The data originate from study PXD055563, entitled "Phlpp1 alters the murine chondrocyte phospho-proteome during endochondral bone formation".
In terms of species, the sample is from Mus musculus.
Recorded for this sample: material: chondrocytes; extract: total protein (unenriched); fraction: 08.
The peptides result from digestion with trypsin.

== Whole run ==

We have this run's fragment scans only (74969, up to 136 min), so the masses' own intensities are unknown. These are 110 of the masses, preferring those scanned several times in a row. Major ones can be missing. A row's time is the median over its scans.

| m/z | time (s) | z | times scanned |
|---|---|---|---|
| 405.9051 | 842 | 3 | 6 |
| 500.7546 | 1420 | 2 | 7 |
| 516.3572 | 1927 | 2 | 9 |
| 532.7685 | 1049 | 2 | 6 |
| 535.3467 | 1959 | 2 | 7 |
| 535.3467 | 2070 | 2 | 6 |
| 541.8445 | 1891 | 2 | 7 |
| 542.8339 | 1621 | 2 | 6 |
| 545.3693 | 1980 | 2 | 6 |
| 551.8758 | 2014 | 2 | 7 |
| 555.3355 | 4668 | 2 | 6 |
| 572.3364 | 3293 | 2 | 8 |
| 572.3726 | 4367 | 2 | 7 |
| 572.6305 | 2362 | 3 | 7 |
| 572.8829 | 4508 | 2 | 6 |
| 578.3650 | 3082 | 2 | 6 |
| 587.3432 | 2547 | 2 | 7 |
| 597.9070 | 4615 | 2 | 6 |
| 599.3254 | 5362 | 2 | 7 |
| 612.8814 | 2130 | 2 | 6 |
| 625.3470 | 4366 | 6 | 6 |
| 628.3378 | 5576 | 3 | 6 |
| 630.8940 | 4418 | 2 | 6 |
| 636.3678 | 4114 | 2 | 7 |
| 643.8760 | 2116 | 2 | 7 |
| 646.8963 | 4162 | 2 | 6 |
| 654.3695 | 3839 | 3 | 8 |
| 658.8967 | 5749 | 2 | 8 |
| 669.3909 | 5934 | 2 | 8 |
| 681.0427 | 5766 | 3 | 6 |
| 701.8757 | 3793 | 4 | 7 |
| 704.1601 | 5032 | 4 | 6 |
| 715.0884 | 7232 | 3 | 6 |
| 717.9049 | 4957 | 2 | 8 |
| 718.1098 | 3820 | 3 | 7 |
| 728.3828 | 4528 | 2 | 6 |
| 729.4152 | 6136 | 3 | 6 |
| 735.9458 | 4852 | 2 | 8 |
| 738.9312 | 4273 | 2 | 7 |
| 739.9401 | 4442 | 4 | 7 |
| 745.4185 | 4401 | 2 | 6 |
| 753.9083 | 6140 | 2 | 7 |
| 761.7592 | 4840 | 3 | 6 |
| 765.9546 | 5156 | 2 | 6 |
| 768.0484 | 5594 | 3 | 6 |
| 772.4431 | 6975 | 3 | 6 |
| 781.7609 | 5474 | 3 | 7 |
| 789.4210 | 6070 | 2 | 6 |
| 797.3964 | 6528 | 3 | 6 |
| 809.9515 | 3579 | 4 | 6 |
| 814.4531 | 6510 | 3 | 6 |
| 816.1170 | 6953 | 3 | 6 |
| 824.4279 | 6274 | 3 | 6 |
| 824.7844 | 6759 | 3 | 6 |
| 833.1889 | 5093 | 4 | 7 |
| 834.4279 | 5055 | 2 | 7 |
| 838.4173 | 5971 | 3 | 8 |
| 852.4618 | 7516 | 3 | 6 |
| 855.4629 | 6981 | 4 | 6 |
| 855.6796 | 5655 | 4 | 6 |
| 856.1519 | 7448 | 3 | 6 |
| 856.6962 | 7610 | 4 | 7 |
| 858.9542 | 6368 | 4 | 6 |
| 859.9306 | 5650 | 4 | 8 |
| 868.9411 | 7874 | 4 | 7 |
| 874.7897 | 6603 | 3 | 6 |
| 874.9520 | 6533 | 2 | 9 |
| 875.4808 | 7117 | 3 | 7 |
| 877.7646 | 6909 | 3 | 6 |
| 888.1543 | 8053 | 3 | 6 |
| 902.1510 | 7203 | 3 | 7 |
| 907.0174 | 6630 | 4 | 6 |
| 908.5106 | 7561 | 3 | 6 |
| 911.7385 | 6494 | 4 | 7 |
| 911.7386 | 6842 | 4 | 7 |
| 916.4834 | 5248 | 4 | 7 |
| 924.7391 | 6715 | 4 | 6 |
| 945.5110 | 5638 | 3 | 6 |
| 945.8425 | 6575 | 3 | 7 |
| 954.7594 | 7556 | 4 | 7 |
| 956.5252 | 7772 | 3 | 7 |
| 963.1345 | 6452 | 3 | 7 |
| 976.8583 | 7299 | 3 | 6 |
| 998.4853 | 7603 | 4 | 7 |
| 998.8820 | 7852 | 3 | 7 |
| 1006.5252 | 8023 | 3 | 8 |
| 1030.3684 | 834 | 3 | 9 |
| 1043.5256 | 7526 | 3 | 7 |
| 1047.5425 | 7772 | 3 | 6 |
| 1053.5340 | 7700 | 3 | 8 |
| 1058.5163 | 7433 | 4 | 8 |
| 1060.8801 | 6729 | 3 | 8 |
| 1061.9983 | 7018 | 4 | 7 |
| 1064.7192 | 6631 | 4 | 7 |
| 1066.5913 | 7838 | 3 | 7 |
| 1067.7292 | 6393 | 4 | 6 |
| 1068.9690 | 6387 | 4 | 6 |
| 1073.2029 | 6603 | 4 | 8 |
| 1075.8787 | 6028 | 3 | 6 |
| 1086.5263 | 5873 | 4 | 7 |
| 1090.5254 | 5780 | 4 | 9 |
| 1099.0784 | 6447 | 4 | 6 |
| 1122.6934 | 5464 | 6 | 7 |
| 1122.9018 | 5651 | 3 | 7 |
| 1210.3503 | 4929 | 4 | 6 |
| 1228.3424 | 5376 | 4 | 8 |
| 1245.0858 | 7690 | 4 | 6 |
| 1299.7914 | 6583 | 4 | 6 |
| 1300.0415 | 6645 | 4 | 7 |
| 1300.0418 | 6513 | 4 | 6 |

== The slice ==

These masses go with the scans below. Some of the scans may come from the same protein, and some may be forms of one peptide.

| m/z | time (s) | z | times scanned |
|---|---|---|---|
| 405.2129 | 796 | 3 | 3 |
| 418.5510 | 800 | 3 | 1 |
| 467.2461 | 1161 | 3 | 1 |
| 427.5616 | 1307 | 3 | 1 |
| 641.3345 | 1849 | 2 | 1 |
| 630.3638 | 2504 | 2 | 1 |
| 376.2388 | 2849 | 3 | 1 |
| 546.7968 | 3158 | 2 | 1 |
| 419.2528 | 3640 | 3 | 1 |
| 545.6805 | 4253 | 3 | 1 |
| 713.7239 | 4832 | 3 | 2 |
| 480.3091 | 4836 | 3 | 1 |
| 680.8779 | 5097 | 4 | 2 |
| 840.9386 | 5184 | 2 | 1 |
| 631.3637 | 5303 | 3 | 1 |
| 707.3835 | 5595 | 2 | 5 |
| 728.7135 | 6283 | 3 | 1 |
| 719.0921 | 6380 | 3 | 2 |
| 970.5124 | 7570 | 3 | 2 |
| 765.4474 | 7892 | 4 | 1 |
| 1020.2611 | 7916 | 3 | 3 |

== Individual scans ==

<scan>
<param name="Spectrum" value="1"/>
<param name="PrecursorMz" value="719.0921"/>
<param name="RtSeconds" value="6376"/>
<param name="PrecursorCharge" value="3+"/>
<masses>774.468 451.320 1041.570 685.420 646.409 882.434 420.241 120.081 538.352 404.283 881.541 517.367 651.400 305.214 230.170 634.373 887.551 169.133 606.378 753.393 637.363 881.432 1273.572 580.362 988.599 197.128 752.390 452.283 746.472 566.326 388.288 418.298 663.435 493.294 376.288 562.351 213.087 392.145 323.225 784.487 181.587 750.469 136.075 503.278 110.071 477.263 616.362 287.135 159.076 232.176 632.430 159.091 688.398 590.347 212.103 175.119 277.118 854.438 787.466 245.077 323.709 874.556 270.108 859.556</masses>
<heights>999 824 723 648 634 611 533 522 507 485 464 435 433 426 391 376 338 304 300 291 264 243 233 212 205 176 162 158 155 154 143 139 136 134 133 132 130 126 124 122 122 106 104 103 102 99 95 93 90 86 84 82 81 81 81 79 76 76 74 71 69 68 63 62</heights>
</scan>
Interpreted peaks:
  774.468 b4
  451.320 y1
  685.420 y3
  646.409 b3
  120.081 F immonium
  538.352 y2
  404.283 b1
  881.541 y5
  517.367 b2
  305.214 whole tag
  887.551 b5
  169.133 PV-CO internal
  988.599 b6
  197.128 PV internal
  746.472 a4
  376.288 a1
  784.487 y4
  287.135 TGQ internal
  159.076 TG internal
  859.556 a5
Candidate sequences:
#1 [TMTpro]-VLEQLTGQTPVFSK[TMTpro] - confident
From: Large ribosomal subunit protein uL5 (Rpl11, Q9CXW4)
Further peaks fit a co-eluting peptide: [TMTpro]-FNADEFEDMVAEK[TMTpro], 3+, precursor 718.36. Ions: b2 566.326, y2 580.362, b3 637.363, y3 651.400, y4 750.469, b4 752.390, b5 881.432

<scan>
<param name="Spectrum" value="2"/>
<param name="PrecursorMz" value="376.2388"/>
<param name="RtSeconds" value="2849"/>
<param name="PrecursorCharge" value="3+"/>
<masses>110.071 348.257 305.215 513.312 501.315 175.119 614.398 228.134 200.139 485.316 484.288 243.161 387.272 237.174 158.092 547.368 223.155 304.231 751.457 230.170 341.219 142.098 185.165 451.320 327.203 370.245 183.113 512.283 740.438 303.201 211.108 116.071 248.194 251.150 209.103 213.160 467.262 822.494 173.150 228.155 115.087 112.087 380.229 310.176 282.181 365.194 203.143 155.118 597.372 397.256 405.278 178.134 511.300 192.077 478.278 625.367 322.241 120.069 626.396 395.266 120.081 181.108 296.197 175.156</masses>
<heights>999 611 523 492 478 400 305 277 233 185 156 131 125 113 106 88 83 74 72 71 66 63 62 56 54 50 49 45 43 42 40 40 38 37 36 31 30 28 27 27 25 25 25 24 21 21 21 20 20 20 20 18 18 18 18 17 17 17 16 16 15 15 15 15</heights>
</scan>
Interpreted peaks:
  110.071 H immonium
  348.257 a1
  305.215 whole tag
  513.312 b2
  501.315 y4
  175.119 y1
  614.398 y5
  228.134 IN internal
  200.139 IN-CO internal
  485.316 a2
  484.288 y4-NH3
  387.272 y3
  158.092 y1-NH3
  223.155 HI-CO internal
  751.457 y6
  341.219 INL internal
  185.165 LV-CO internal
  327.203 NLV internal
  370.245 y3-NH3
  740.438 b4
  251.150 HI internal
  213.160 LV internal
  112.087 R-NH3 immonium
  365.194 HIN internal
  597.372 y5-NH3
  478.278 HINL internal
  626.396 b3
Candidate sequences:
#1 [TMTpro]-AHINLVR - confident
From: RRP12-like protein (Rrp12, Q6P5B0)

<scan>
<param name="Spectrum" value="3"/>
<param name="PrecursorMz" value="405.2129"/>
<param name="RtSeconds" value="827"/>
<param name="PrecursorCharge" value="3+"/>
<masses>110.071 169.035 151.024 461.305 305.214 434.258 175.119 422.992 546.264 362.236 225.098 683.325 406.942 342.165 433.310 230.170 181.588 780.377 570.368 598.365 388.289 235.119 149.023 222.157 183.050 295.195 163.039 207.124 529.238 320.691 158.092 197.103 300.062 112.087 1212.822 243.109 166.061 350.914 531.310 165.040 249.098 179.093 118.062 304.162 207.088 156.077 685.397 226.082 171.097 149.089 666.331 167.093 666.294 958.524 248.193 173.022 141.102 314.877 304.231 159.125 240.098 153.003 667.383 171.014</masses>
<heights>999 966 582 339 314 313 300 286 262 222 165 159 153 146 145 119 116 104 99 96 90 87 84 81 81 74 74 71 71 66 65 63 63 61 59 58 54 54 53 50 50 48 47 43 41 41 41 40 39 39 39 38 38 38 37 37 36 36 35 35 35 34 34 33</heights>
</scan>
Interpreted peaks:
  110.071 H immonium
  305.214 whole tag
  434.258 b1
  175.119 y1
  546.264 y4
  683.325 y5
  342.165 y5++
  780.377 y6
  529.238 y4-NH3
  158.092 y1-NH3
  112.087 R-NH3 immonium
  531.310 b2
  304.162 y2
  666.294 y5-NH3
Candidate sequences:
#1 [TMTpro]-EPHNQER - confident
From: Protein ELYS (Ahctf1, Q8CJF7)

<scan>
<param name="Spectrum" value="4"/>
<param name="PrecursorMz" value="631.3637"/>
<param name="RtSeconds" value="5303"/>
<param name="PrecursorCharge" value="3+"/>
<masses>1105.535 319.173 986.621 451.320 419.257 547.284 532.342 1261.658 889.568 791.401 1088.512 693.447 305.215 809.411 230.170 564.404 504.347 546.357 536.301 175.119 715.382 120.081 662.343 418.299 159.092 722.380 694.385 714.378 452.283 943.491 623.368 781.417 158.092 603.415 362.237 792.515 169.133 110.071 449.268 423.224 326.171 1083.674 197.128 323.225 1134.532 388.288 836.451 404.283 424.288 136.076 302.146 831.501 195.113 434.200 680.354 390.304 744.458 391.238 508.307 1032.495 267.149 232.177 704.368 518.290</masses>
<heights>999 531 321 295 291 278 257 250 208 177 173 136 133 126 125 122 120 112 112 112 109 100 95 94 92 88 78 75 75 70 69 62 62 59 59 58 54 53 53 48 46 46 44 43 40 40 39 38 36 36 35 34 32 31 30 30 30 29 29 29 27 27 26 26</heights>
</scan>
Interpreted peaks:
  986.621 y6
  451.320 y1
  889.568 y5
  791.401 b5-H2O
  693.447 y3
  305.215 whole tag
  809.411 b5
  564.404 y2
  536.301 b3
  159.092 W immonium
  722.380 b4
  694.385 a4
  781.417 a5
  362.237 b1
  792.515 y4
  449.268 b2
  423.224 PPVE internal
  326.171 PVE internal
  1083.674 y7
  508.307 a3
  704.368 b4-H2O
  518.290 b3-H2O
Candidate sequences:
#1 [TMTpro]-GSSWSPPPVEIK[TMTpro] - confident
From: Protein ELYS (Ahctf1, Q8CJF7)
Further peaks fit a co-eluting peptide: [TMTpro]-FFDIDSGR, 2+, precursor 630.83. Ions: y1 175.119, y3 319.173, y4 434.200, y5 547.284, b3 714.378

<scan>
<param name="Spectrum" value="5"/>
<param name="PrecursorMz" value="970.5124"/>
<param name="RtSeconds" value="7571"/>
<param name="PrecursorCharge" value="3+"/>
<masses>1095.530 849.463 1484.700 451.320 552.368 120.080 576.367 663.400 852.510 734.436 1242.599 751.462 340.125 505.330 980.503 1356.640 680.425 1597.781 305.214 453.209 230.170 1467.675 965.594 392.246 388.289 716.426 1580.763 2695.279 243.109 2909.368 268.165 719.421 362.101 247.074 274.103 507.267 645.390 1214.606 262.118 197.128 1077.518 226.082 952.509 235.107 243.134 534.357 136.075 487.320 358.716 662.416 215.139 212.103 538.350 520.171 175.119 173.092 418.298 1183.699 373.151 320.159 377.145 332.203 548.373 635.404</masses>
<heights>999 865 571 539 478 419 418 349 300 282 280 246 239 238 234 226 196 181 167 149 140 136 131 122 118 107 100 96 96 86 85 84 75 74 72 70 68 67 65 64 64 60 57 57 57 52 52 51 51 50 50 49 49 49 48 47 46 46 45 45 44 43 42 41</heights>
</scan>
Interpreted peaks:
  1095.530 b8
  849.463 b6
  1484.700 b11
  451.320 y1
  552.368 y2
  120.080 F immonium
  576.367 b3
  663.400 b4
  852.510 y5
  734.436 b5
  1242.599 b9
  751.462 y4
  505.330 b2
  980.503 b7
  1356.640 b10
  680.425 y3
  1597.781 b12
  305.214 whole tag
  1467.675 b11-NH3
  965.594 y6
  392.246 b1
  716.426 b5-H2O
  1580.763 b12-NH3
  243.109 NQ internal
  362.101 DMD internal
  247.074 DM internal
  274.103 SAD internal
  645.390 b4-H2O
  1214.606 a9
  262.118 FN internal
  197.128 LT-H2O internal
  1077.518 b8-H2O
  952.509 a7
  243.134 LE internal
  534.357 y2-H2O
  487.320 b2-H2O
  662.416 y3-H2O
  215.139 LT internal
  173.092 TA internal
  1183.699 y8
  377.145 DFN internal
  332.203 y3-NH3++
  548.373 a3
  635.404 a4
Candidate sequences:
#1 [TMTpro]-SIASADMDFNQLEAFLTAQTK[TMTpro] - confident
From: COMM domain-containing protein 1 (Commd1, Q8K4M5)

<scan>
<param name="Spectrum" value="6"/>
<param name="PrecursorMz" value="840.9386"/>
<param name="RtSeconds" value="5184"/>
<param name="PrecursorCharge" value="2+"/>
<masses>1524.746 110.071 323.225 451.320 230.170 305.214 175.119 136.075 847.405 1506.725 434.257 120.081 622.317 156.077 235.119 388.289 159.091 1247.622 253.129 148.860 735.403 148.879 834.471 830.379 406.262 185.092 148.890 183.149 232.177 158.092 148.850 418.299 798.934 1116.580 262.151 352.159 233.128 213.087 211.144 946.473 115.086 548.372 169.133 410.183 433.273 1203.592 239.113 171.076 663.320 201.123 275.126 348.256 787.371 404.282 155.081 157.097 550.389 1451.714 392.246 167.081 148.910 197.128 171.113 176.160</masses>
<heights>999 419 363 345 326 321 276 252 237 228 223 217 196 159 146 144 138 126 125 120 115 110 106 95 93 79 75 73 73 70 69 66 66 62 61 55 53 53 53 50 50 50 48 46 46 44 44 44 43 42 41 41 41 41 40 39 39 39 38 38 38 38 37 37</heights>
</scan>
Interpreted peaks:
  305.214 whole tag
  175.119 y1
  847.405 y8
  434.257 b1
  622.317 b3
  159.091 W immonium
  1247.622 y12
  735.403 b4
  834.471 b5
  830.379 y8-NH3
  406.262 a1
  158.092 y1-NH3
  1116.580 y11
  262.151 y2
  946.473 y9
  663.320 y6
Candidate sequences:
#1 [TMTpro]-EMGIVPSWGGTSR - confident
From: Ethylmalonyl-CoA decarboxylase (Echdc1, Q9D9V3)

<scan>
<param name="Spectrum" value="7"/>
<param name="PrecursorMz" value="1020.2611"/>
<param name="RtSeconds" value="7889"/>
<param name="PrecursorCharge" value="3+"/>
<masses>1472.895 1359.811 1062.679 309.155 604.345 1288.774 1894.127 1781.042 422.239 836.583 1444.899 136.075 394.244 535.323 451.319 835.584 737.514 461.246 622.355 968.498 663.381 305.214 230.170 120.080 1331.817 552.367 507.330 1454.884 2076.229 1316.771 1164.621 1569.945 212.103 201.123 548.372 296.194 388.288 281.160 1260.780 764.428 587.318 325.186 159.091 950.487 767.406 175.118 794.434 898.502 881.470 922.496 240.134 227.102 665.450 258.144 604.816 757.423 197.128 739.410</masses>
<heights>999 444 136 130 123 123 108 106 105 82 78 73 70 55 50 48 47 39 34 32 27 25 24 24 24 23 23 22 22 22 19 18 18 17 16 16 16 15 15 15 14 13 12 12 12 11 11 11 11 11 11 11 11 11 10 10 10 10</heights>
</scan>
Interpreted peaks:
  1472.895 b8
  1359.811 b7
  1062.679 b4
  309.155 PPN internal
  1288.774 b6
  1894.127 b12
  1781.042 b11
  422.239 IPPN internal
  836.583 b2
  1444.899 a8
  136.075 Y immonium
  535.323 PPNIL internal
  737.514 b1
  622.355 PPNILS internal
  305.214 whole tag
  1331.817 a7
  1454.884 b8-H2O
  2076.229 b14-H2O
  1569.945 b9
  212.103 PN internal
  201.123 LS internal
  1260.780 a6
  325.186 PNI internal
  240.134 VTG-H2O internal
  227.102 PE internal
  258.144 VTG internal
  197.128 VP internal
Candidate sequences:
#1 [TMTpro]-K[TMTpro]VPEPEAIPPNILSYLVTGISVN - probable
From: Plasma membrane calcium-transporting ATPase 1 (Atp2b1, G5E829)

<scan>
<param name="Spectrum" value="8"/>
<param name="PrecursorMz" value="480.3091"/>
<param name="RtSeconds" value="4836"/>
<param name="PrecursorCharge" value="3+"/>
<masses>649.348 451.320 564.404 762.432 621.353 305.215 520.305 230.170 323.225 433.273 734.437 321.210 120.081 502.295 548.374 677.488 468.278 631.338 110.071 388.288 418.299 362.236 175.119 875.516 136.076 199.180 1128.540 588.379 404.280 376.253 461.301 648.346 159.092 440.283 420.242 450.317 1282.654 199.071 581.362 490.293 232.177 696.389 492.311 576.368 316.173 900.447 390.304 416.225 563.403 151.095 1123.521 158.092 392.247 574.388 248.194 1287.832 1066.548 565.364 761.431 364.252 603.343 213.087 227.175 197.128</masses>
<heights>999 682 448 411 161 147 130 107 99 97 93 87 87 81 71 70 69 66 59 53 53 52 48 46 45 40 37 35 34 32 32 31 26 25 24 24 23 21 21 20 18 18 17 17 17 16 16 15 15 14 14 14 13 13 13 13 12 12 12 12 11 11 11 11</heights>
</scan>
Interpreted peaks:
  649.348 b4
  451.320 y1
  564.404 y2
  762.432 b5
  621.353 a4
  305.215 whole tag
  520.305 b3
  433.273 b2
  734.437 a5
  502.295 b3-H2O
  677.488 y3
  631.338 b4-H2O
  362.236 b1
  875.516 b6
  199.180 II-CO internal
  492.311 a3
  227.175 II internal
Candidate sequences:
#1 [TMTpro]-GASEIILK[TMTpro] - likely
#2 [TMTpro]-GASEILLK[TMTpro] - unlikely
Mass alone cannot separate the I and L versions.
From: Plasma membrane calcium-transporting ATPase 1 (Atp2b1, G5E829)

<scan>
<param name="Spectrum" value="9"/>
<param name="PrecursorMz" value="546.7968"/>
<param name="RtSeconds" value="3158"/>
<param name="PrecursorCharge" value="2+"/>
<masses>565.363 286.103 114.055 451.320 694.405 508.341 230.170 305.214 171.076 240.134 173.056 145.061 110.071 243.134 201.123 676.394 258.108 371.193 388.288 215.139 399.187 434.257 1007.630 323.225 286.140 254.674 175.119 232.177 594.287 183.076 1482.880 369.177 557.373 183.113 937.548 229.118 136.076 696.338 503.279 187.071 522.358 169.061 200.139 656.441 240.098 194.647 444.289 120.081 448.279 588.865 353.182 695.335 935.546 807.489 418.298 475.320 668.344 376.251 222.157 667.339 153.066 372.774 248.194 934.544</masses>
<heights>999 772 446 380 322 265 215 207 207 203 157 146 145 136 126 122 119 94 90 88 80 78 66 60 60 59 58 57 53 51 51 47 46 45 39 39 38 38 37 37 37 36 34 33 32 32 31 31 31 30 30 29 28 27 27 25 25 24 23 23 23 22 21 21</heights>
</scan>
Interpreted peaks:
  565.363 y3
  286.103 b3
  114.055 b1
  451.320 y1
  694.405 y4
  508.341 y2
  305.214 whole tag
  171.076 b2
  173.056 GD internal
  145.061 GD-CO internal
  243.134 LE internal
  201.123 DL-CO internal
  676.394 y4-H2O
  258.108 a3
  371.193 a4
  215.139 LE-CO internal
  399.187 b4
  286.140 GDL internal
  229.118 DL internal
  187.071 EG internal
  169.061 EG-H2O internal
  807.489 y5
  153.066 b2-H2O
Candidate sequences:
#1 [Acetyl]-AGDLEGGK[TMTpro] - probable
From: COMM domain-containing protein 1 (Commd1, Q8K4M5)

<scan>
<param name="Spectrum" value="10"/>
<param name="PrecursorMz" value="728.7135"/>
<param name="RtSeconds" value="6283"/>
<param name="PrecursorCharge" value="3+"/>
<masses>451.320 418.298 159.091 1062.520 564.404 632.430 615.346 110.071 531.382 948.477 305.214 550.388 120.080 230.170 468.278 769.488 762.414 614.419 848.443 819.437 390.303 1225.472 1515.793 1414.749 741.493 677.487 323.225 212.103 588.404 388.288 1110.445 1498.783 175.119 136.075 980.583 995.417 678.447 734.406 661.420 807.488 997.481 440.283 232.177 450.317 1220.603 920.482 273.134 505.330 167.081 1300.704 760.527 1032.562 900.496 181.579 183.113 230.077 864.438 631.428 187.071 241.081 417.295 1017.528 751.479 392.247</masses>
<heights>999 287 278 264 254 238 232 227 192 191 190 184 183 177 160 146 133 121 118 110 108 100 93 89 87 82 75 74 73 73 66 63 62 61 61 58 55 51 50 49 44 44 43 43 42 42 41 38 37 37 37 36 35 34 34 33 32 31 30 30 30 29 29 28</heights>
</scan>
Interpreted peaks:
  451.320 y1
  159.091 W immonium
  1062.520 b6
  615.346 b2
  948.477 b5
  305.214 whole tag
  550.388 y2
  120.080 F immonium
  468.278 b1
  762.414 b3
  819.437 b4
  136.075 Y immonium
  678.447 y3
  661.420 y3-NH3
  807.488 y4
  440.283 a1
  920.482 a5
  187.071 GE internal
Candidate sequences:
#1 [TMTpro]-YFFGENWEEQVK[TMTpro] - confident
From: Heme oxygenase 2 (Hmox2, O70252)

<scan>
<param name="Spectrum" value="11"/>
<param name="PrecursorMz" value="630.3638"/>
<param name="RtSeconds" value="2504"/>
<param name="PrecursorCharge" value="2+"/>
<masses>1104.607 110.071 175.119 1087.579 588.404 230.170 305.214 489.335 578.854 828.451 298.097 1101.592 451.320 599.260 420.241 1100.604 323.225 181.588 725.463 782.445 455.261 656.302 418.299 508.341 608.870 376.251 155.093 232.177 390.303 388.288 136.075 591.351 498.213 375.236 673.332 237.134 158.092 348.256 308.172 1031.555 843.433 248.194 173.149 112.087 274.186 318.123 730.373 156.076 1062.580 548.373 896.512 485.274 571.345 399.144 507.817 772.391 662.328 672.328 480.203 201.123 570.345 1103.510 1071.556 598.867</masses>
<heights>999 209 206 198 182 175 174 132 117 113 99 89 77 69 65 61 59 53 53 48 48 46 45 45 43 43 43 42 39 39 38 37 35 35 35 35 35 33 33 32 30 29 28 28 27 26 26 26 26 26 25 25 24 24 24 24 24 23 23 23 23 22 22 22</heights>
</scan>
Interpreted peaks:
  110.071 H immonium
  175.119 y1
  588.404 b3
  305.214 whole tag
  489.335 b2
  725.463 b4
  418.299 b1
  390.303 a1
  498.213 VHC[Carbamidomethyl]T internal
  375.236 y3
  158.092 y1-NH3
  308.172 AVH internal
  112.087 R-NH3 immonium
  274.186 y2
  399.144 HC[Carbamidomethyl]T internal
  672.328 y5
Candidate sequences:
#1 [TMTpro]-IAVHC[Carbamidomethyl]TVR - confident
From: Large ribosomal subunit protein uL5 (Rpl11, Q9CXW4)

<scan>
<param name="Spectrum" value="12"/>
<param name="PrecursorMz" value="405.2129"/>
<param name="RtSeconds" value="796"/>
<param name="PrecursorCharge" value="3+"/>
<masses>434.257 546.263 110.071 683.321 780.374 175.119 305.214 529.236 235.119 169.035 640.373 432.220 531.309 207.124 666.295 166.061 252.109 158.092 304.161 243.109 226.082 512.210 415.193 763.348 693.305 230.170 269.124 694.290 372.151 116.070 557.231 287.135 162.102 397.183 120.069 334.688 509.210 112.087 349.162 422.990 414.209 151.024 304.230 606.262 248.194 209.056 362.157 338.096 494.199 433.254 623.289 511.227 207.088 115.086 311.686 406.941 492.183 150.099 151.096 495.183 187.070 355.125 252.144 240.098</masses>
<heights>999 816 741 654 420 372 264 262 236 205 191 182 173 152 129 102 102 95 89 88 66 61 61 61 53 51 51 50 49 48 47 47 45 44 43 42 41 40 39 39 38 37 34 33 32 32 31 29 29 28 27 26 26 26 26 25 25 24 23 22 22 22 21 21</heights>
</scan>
Same precursor as scan 3. Shared peaks include scan 3's b1, b2, y1, y2, y4, y5 and y6.
Interpreted peaks:
  434.257 b1
  546.263 y4
  110.071 H immonium
  683.321 y5
  780.374 y6
  175.119 y1
  305.214 whole tag
  529.236 y4-NH3
  235.119 PH internal
  640.373 a3
  432.220 y3
  531.309 b2
  207.124 PH-CO internal
  666.295 y5-NH3
  252.109 HN internal
  158.092 y1-NH3
  304.161 y2
  243.109 NQ internal
  415.193 y3-NH3
  763.348 y6-NH3
  372.151 NQE internal
  287.135 y2-NH3
  334.688 b3++
  509.210 HNQE internal
  112.087 R-NH3 immonium
  349.162 PHN internal
  414.209 y3-H2O
  606.262 PHNQE internal
Candidate sequences:
#1 [TMTpro]-EPHNQER - confident
From: Protein ELYS (Ahctf1, Q8CJF7)

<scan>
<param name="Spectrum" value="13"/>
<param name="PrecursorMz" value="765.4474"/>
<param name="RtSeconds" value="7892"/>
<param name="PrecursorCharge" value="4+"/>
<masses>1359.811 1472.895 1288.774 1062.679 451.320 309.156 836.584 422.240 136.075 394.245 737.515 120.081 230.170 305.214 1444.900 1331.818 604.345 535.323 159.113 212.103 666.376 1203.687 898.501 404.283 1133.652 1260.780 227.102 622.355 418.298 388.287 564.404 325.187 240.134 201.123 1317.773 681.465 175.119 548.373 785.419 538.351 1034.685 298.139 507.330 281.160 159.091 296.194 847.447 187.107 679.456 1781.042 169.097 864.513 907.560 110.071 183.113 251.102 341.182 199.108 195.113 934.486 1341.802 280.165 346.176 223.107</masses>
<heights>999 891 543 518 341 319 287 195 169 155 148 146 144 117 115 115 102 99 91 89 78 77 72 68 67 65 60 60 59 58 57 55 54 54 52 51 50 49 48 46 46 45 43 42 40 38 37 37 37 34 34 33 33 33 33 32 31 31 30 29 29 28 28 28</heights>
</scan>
The same neutral mass as scan 7, at another charge and at about the same time. The peaks in common include scan 7's b1, b2, b4, b6, b7, b8 and b11.
Interpreted peaks:
  1359.811 b7
  1472.895 b8
  1288.774 b6
  1062.679 b4
  309.156 PPN internal
  836.584 b2
  422.240 IPPN internal
  136.075 Y immonium
  737.515 b1
  305.214 whole tag
  1444.900 a8
  1331.818 a7
  535.323 PPNIL internal
  159.113 SV-CO internal
  212.103 PN internal
  1260.780 a6
  227.102 PE internal
  622.355 PPNILS internal
  325.187 PNI internal
  201.123 LS internal
  1034.685 a4
  298.139 PEA internal
  187.107 SV internal
  1781.042 b11
  169.097 SV-H2O internal
  183.113 LS-H2O internal
  251.102 SY internal
  199.108 PE-CO internal
  195.113 PP internal
  1341.802 b7-H2O
  223.107 SY-CO internal
Candidate sequences:
#1 [TMTpro]-K[TMTpro]VPEPEAIPPNILSYLVTGISVN - probable
From: Plasma membrane calcium-transporting ATPase 1 (Atp2b1, G5E829)

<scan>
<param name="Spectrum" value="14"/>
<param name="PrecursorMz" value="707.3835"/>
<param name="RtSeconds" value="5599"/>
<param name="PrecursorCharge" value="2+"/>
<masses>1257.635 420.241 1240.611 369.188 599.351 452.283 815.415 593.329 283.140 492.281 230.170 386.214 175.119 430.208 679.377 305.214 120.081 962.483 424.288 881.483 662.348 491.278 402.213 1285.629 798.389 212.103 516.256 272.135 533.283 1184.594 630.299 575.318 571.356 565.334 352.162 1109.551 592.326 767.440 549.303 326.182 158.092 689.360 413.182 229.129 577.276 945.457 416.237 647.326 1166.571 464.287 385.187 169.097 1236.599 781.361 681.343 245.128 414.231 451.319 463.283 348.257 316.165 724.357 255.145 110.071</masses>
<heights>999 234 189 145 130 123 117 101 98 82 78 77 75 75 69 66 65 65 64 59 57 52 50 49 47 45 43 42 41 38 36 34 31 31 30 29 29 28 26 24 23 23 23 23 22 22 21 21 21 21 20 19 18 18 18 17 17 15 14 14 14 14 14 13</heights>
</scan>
Interpreted peaks:
  369.188 y3-NH3
  599.351 b2
  452.283 b1
  815.415 y7
  283.140 PAN internal
  386.214 y3
  175.119 y1
  430.208 FPAN internal
  305.214 whole tag
  120.081 F immonium
  962.483 y8
  424.288 a1
  881.483 b5
  798.389 y7-NH3
  516.256 y4-NH3
  272.135 y2-NH3
  533.283 y4
  630.299 y5-NH3
  571.356 a2
  767.440 b4
  158.092 y1-NH3
  945.457 y8-NH3
  647.326 y5
  316.165 FPA internal
Candidate sequences:
#1 [TMTpro]-FFPANFPNR - confident
From: Signal peptide peptidase (Hm13, Q9D8V0)

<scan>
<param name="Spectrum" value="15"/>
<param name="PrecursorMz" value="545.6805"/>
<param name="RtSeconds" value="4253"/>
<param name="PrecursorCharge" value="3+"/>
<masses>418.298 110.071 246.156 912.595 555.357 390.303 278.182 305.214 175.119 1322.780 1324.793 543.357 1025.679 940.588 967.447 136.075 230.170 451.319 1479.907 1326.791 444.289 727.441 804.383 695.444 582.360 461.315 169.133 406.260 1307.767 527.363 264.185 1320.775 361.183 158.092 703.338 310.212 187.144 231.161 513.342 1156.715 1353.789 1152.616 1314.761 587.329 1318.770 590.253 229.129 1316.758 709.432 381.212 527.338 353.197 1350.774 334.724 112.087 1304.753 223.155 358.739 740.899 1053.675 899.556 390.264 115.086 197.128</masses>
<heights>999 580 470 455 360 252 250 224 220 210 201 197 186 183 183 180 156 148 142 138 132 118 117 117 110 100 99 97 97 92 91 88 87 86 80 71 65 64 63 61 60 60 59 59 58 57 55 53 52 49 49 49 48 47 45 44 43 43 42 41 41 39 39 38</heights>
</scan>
Interpreted peaks:
  912.595 a6
  305.214 whole tag
  543.357 b2-NH3
  1025.679 a7
  940.588 b6
  451.319 y1
  727.441 b4-NH3
  695.444 y3
  582.360 y2
  461.315 b1
  231.161 b1++
  1156.715 y8-H2O
  527.338 b7++
  112.087 R-NH3 immonium
  1053.675 b7
Candidate sequences:
#1 [TMTpro]-RVPSPVLMK[TMTpro] - probable
From: RRP12-like protein (Rrp12, Q6P5B0)

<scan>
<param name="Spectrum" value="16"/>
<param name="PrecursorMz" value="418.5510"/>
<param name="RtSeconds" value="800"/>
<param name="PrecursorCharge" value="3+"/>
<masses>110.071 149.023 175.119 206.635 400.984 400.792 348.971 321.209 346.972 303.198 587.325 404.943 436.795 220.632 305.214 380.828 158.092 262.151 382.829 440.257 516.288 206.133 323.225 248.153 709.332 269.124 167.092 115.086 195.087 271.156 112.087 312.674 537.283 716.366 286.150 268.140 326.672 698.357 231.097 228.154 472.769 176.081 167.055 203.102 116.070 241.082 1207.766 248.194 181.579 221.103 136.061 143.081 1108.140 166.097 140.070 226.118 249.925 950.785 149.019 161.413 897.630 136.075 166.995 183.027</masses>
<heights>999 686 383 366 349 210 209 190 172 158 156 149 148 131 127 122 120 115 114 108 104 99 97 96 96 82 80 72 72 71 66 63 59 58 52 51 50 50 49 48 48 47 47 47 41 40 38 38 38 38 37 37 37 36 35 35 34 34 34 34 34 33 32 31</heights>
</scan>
Interpreted peaks: no assignments
Candidate sequences: unidentified

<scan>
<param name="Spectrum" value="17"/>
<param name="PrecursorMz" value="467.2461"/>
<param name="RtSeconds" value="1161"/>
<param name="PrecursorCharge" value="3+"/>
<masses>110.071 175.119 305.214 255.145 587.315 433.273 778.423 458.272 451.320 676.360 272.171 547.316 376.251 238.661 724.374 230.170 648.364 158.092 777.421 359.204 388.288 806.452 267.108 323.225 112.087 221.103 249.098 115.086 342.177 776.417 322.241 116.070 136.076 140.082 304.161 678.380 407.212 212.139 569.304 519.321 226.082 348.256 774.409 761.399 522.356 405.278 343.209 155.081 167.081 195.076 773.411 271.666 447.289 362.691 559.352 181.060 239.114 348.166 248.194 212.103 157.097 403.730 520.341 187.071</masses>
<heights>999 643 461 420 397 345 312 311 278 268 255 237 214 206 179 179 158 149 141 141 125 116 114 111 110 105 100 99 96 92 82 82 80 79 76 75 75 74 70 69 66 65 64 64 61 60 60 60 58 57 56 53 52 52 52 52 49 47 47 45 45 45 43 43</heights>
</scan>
Interpreted peaks:
  110.071 H immonium
  175.119 y1
  305.214 whole tag
  255.145 y2-NH3
  587.315 y5
  433.273 b1
  458.272 y4
  676.360 b3
  272.171 y2
  547.316 b2
  724.374 y6
  648.364 a3
  158.092 y1-NH3
  359.204 y3
  267.108 EH internal
  112.087 R-NH3 immonium
  249.098 EH-H2O internal
  342.177 y3-NH3
  407.212 b4++
  569.304 y5-H2O
  519.321 a2
  405.278 a1
  362.691 y6++
  239.114 EH-CO internal
Candidate sequences:
#1 [TMTpro]-QNEHEVSPR - confident
From: Palmdelphin (Palmd, Q9JHU2)

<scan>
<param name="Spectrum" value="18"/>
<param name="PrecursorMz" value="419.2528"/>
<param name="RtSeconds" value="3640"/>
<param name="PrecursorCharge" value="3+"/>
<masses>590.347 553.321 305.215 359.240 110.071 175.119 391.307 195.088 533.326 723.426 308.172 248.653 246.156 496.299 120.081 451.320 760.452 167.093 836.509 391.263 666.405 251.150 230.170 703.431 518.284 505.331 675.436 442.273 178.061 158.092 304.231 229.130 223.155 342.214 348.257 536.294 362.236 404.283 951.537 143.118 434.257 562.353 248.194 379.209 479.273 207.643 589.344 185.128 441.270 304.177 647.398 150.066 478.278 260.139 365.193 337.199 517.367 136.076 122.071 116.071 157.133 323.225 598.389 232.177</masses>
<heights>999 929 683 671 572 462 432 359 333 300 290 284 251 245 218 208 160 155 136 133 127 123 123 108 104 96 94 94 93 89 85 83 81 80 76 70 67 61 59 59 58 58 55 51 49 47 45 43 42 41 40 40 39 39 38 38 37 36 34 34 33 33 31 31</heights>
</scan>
Interpreted peaks:
  590.347 b3
  553.321 y5
  305.215 whole tag
  359.240 y3
  110.071 H immonium
  175.119 y1
  195.088 GH internal
  533.326 b2
  723.426 y7
  308.172 LGH internal
  248.653 y4++
  246.156 y2
  496.299 y4
  760.452 b5
  167.093 GH-CO internal
  836.509 y8
  666.405 y6
  251.150 HL internal
  703.431 b4
  505.331 a2
  675.436 a4
  158.092 y1-NH3
  229.130 y2-NH3
  223.155 HL-CO internal
  342.214 y3-NH3
  536.294 y5-NH3
  562.353 a3
  379.209 GHLA internal
  479.273 y4-NH3
  185.128 LA internal
  365.193 GLGH internal
  157.133 LA-CO internal
Candidate sequences:
#1 [TMTpro]-DLGLGHLAR - confident
From: RRP12-like protein (Rrp12, Q6P5B0)

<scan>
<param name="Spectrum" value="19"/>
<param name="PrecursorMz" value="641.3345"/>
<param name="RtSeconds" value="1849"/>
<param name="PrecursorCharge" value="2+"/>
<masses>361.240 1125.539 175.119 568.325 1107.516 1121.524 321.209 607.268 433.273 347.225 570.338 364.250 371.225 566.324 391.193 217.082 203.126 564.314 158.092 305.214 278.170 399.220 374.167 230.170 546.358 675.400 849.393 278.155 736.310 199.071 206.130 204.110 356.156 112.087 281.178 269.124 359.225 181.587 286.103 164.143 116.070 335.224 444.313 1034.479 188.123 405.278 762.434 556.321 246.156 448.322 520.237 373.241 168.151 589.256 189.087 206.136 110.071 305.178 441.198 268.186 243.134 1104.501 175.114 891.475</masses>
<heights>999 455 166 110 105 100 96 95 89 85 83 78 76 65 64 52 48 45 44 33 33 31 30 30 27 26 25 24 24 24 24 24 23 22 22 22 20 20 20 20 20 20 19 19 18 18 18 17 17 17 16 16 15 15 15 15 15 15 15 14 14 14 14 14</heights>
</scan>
Interpreted peaks:
  175.119 y1
  607.268 y5
  433.273 b1
  391.193 y3
  158.092 y1-NH3
  305.214 whole tag
  374.167 y3-NH3
  546.358 b2
  675.400 b3
  849.393 y7
  736.310 y6
  112.087 R-NH3 immonium
  405.278 a1
  762.434 b4
  520.237 y4
  589.256 y5-H2O
  891.475 b5
Candidate sequences:
#1 [TMTpro]-QIESESER - confident
From: Mitogen-activated protein kinase kinase kinase 7 (Map3k7, Q62073)

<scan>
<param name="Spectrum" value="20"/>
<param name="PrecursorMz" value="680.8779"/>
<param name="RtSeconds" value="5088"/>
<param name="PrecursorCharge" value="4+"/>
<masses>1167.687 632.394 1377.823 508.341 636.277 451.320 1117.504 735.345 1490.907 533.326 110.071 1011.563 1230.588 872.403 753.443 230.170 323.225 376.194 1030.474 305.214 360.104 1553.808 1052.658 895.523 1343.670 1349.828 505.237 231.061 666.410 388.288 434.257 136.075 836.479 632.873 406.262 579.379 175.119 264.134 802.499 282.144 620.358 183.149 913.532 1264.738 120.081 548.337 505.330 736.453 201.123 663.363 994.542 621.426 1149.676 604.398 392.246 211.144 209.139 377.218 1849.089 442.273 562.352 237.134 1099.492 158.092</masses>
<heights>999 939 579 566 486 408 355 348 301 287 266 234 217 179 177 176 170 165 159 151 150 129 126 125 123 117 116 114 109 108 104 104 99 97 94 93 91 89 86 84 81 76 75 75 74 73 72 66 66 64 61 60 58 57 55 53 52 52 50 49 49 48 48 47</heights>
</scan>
Interpreted peaks:
  1167.687 b5
  1377.823 b7
  636.277 y6
  1117.504 y11
  735.345 y7
  1490.907 b8
  110.071 H immonium
  1230.588 y12
  872.403 y8
  376.194 y4
  1030.474 y10
  305.214 whole tag
  1553.808 y15
  1052.658 b4
  1343.670 y13
  1349.828 a7
  505.237 y5
  632.873 b6++
  175.119 y1
  802.499 b9++
  620.358 b3
  183.149 PL-CO internal
  1264.738 b6
  548.337 DK[TMTpro] internal
  505.330 b2
  201.123 LS internal
  663.363 DK[TMTpro]D internal
  1149.676 b5-H2O
  392.246 b1
  211.144 PL internal
  209.139 HV-CO internal
  1849.089 b12
  237.134 HV internal
  1099.492 y11-H2O
  158.092 y1-NH3
Candidate sequences:
#1 [TMTpro]-SLDK[TMTpro]DPLLLSGTHVMEGSGR - confident
From: Plasma membrane calcium-transporting ATPase 1 (Atp2b1, G5E829)

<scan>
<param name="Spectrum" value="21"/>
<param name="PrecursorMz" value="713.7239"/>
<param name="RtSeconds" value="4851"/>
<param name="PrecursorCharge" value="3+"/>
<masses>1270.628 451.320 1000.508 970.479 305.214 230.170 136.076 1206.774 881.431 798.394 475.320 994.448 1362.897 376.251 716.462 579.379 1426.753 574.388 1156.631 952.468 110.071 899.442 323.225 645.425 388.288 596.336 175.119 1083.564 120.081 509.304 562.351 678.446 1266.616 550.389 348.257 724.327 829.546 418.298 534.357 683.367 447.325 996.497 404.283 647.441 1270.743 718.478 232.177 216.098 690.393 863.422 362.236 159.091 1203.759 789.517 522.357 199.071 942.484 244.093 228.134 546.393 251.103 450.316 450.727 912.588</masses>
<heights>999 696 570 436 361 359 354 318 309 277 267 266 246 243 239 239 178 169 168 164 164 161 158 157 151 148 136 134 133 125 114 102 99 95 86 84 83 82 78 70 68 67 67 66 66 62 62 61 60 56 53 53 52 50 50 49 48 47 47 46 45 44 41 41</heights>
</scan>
Interpreted peaks:
  451.320 y1
  970.479 b7
  305.214 whole tag
  136.076 Y immonium
  881.431 b6-H2O
  798.394 b5
  579.379 y2
  952.468 b7-H2O
  899.442 b6
  596.336 b3
  1083.564 b8
  120.081 F immonium
  509.304 b2
  562.351 y2-NH3
  678.446 y3
  683.367 b4
  362.236 b1
  942.484 a7
Candidate sequences:
#1 [TMTpro]-GFSSDTALYSQVQK[TMTpro] - confident
From: Docking protein 1 (Dok1, P97465)

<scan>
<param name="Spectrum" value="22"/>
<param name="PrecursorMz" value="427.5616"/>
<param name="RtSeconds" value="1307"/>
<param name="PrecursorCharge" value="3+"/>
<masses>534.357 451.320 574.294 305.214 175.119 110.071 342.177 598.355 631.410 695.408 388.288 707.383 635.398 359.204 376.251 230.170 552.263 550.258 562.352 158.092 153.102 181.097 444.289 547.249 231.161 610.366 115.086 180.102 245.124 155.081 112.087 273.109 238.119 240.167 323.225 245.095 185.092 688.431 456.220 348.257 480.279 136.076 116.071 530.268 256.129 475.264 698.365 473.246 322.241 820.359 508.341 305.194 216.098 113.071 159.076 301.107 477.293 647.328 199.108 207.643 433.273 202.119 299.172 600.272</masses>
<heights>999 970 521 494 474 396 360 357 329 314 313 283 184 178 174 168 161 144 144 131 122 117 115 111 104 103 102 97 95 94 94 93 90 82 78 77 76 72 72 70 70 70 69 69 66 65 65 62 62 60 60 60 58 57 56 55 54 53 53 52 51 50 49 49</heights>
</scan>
Interpreted peaks:
  574.294 y5
  305.214 whole tag
  175.119 y1
  342.177 y3-NH3
  707.383 b3
  359.204 y3
  158.092 y1-NH3
  231.161 b1++
  245.124 y2-NH3
  112.087 R-NH3 immonium
  456.220 y4-NH3
  473.246 y4
  820.359 y7
Candidate sequences:
#1 [TMTpro]-RMN[Deamidated]TNPSR - confident
From: Large ribosomal subunit protein uL13 (Rpl13a, P19253)

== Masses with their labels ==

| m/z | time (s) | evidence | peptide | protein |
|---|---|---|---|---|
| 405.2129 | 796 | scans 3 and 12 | [TMTpro]-EPHNQER | Ahctf1 |
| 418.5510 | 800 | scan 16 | unknown | - |
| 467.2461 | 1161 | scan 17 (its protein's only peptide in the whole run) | [TMTpro]-QNEHEVSPR | Palmd (rests on one peptide) |
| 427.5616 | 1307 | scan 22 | [TMTpro]-RMN[Deamidated]TNPSR | Rpl13a |
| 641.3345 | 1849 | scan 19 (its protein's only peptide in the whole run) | [TMTpro]-QIESESER | Map3k7 (rests on one peptide) |
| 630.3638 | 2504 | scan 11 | [TMTpro]-IAVHC[Carbamidomethyl]TVR | Rpl11 |
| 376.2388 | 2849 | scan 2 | [TMTpro]-AHINLVR | Rrp12 |
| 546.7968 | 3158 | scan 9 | [Acetyl]-AGDLEGGK[TMTpro] | Commd1 |
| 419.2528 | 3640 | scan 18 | [TMTpro]-DLGLGHLAR | Rrp12 |
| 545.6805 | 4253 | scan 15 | [TMTpro]-RVPSPVLMK[TMTpro] | Rrp12 |
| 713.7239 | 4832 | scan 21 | [TMTpro]-GFSSDTALYSQVQK[TMTpro] | Dok1 |
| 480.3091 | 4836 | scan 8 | [TMTpro]-GASEIILK[TMTpro] (I or L uncertain) | Atp2b1 |
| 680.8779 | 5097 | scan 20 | [TMTpro]-SLDK[TMTpro]DPLLLSGTHVMEGSGR | Atp2b1 |
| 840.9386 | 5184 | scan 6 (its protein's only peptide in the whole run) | [TMTpro]-EMGIVPSWGGTSR | Echdc1 (rests on one peptide) |
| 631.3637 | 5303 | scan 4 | [TMTpro]-GSSWSPPPVEIK[TMTpro] | Ahctf1 |
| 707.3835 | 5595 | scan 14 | [TMTpro]-FFPANFPNR | Hm13 |
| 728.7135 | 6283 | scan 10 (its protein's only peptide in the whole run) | [TMTpro]-YFFGENWEEQVK[TMTpro] | Hmox2 (rests on one peptide) |
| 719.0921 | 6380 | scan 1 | [TMTpro]-VLEQLTGQTPVFSK[TMTpro] | Rpl11 |
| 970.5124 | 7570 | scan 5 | [TMTpro]-SIASADMDFNQLEAFLTAQTK[TMTpro] | Commd1 |
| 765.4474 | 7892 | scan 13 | [TMTpro]-K[TMTpro]VPEPEAIPPNILSYLVTGISVN | Atp2b1 |
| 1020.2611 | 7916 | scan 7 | [TMTpro]-K[TMTpro]VPEPEAIPPNILSYLVTGISVN | Atp2b1 |

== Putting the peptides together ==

- Scans 1 and 11: 2 peptides of Large ribosomal subunit protein uL5 (Rpl11, Q9CXW4). These scans cover residues 39-52 and 68-75 of its 178 residues.
- Scans 2, 15 and 18: 3 peptides of RRP12-like protein (Rrp12, Q6P5B0). These scans cover residues 177-185, 398-404 and 408-416 of its 1295 residues.
- Scans 3, 4 and 12: 2 peptides of Protein ELYS (Ahctf1, Q8CJF7). These scans cover residues 1627-1633 and 2184-2195 of its 2243 residues.
- Scans 5 and 9: 2 peptides of COMM domain-containing protein 1 (Commd1, Q8K4M5). These scans cover residues 2-9 and 60-80 of its 188 residues.
- Scans 7, 8, 13 and 20: 3 peptides of Plasma membrane calcium-transporting ATPase 1 (Atp2b1, G5E829). These scans cover residues 253-272, 499-521 and 602-609 of its 1220 residues.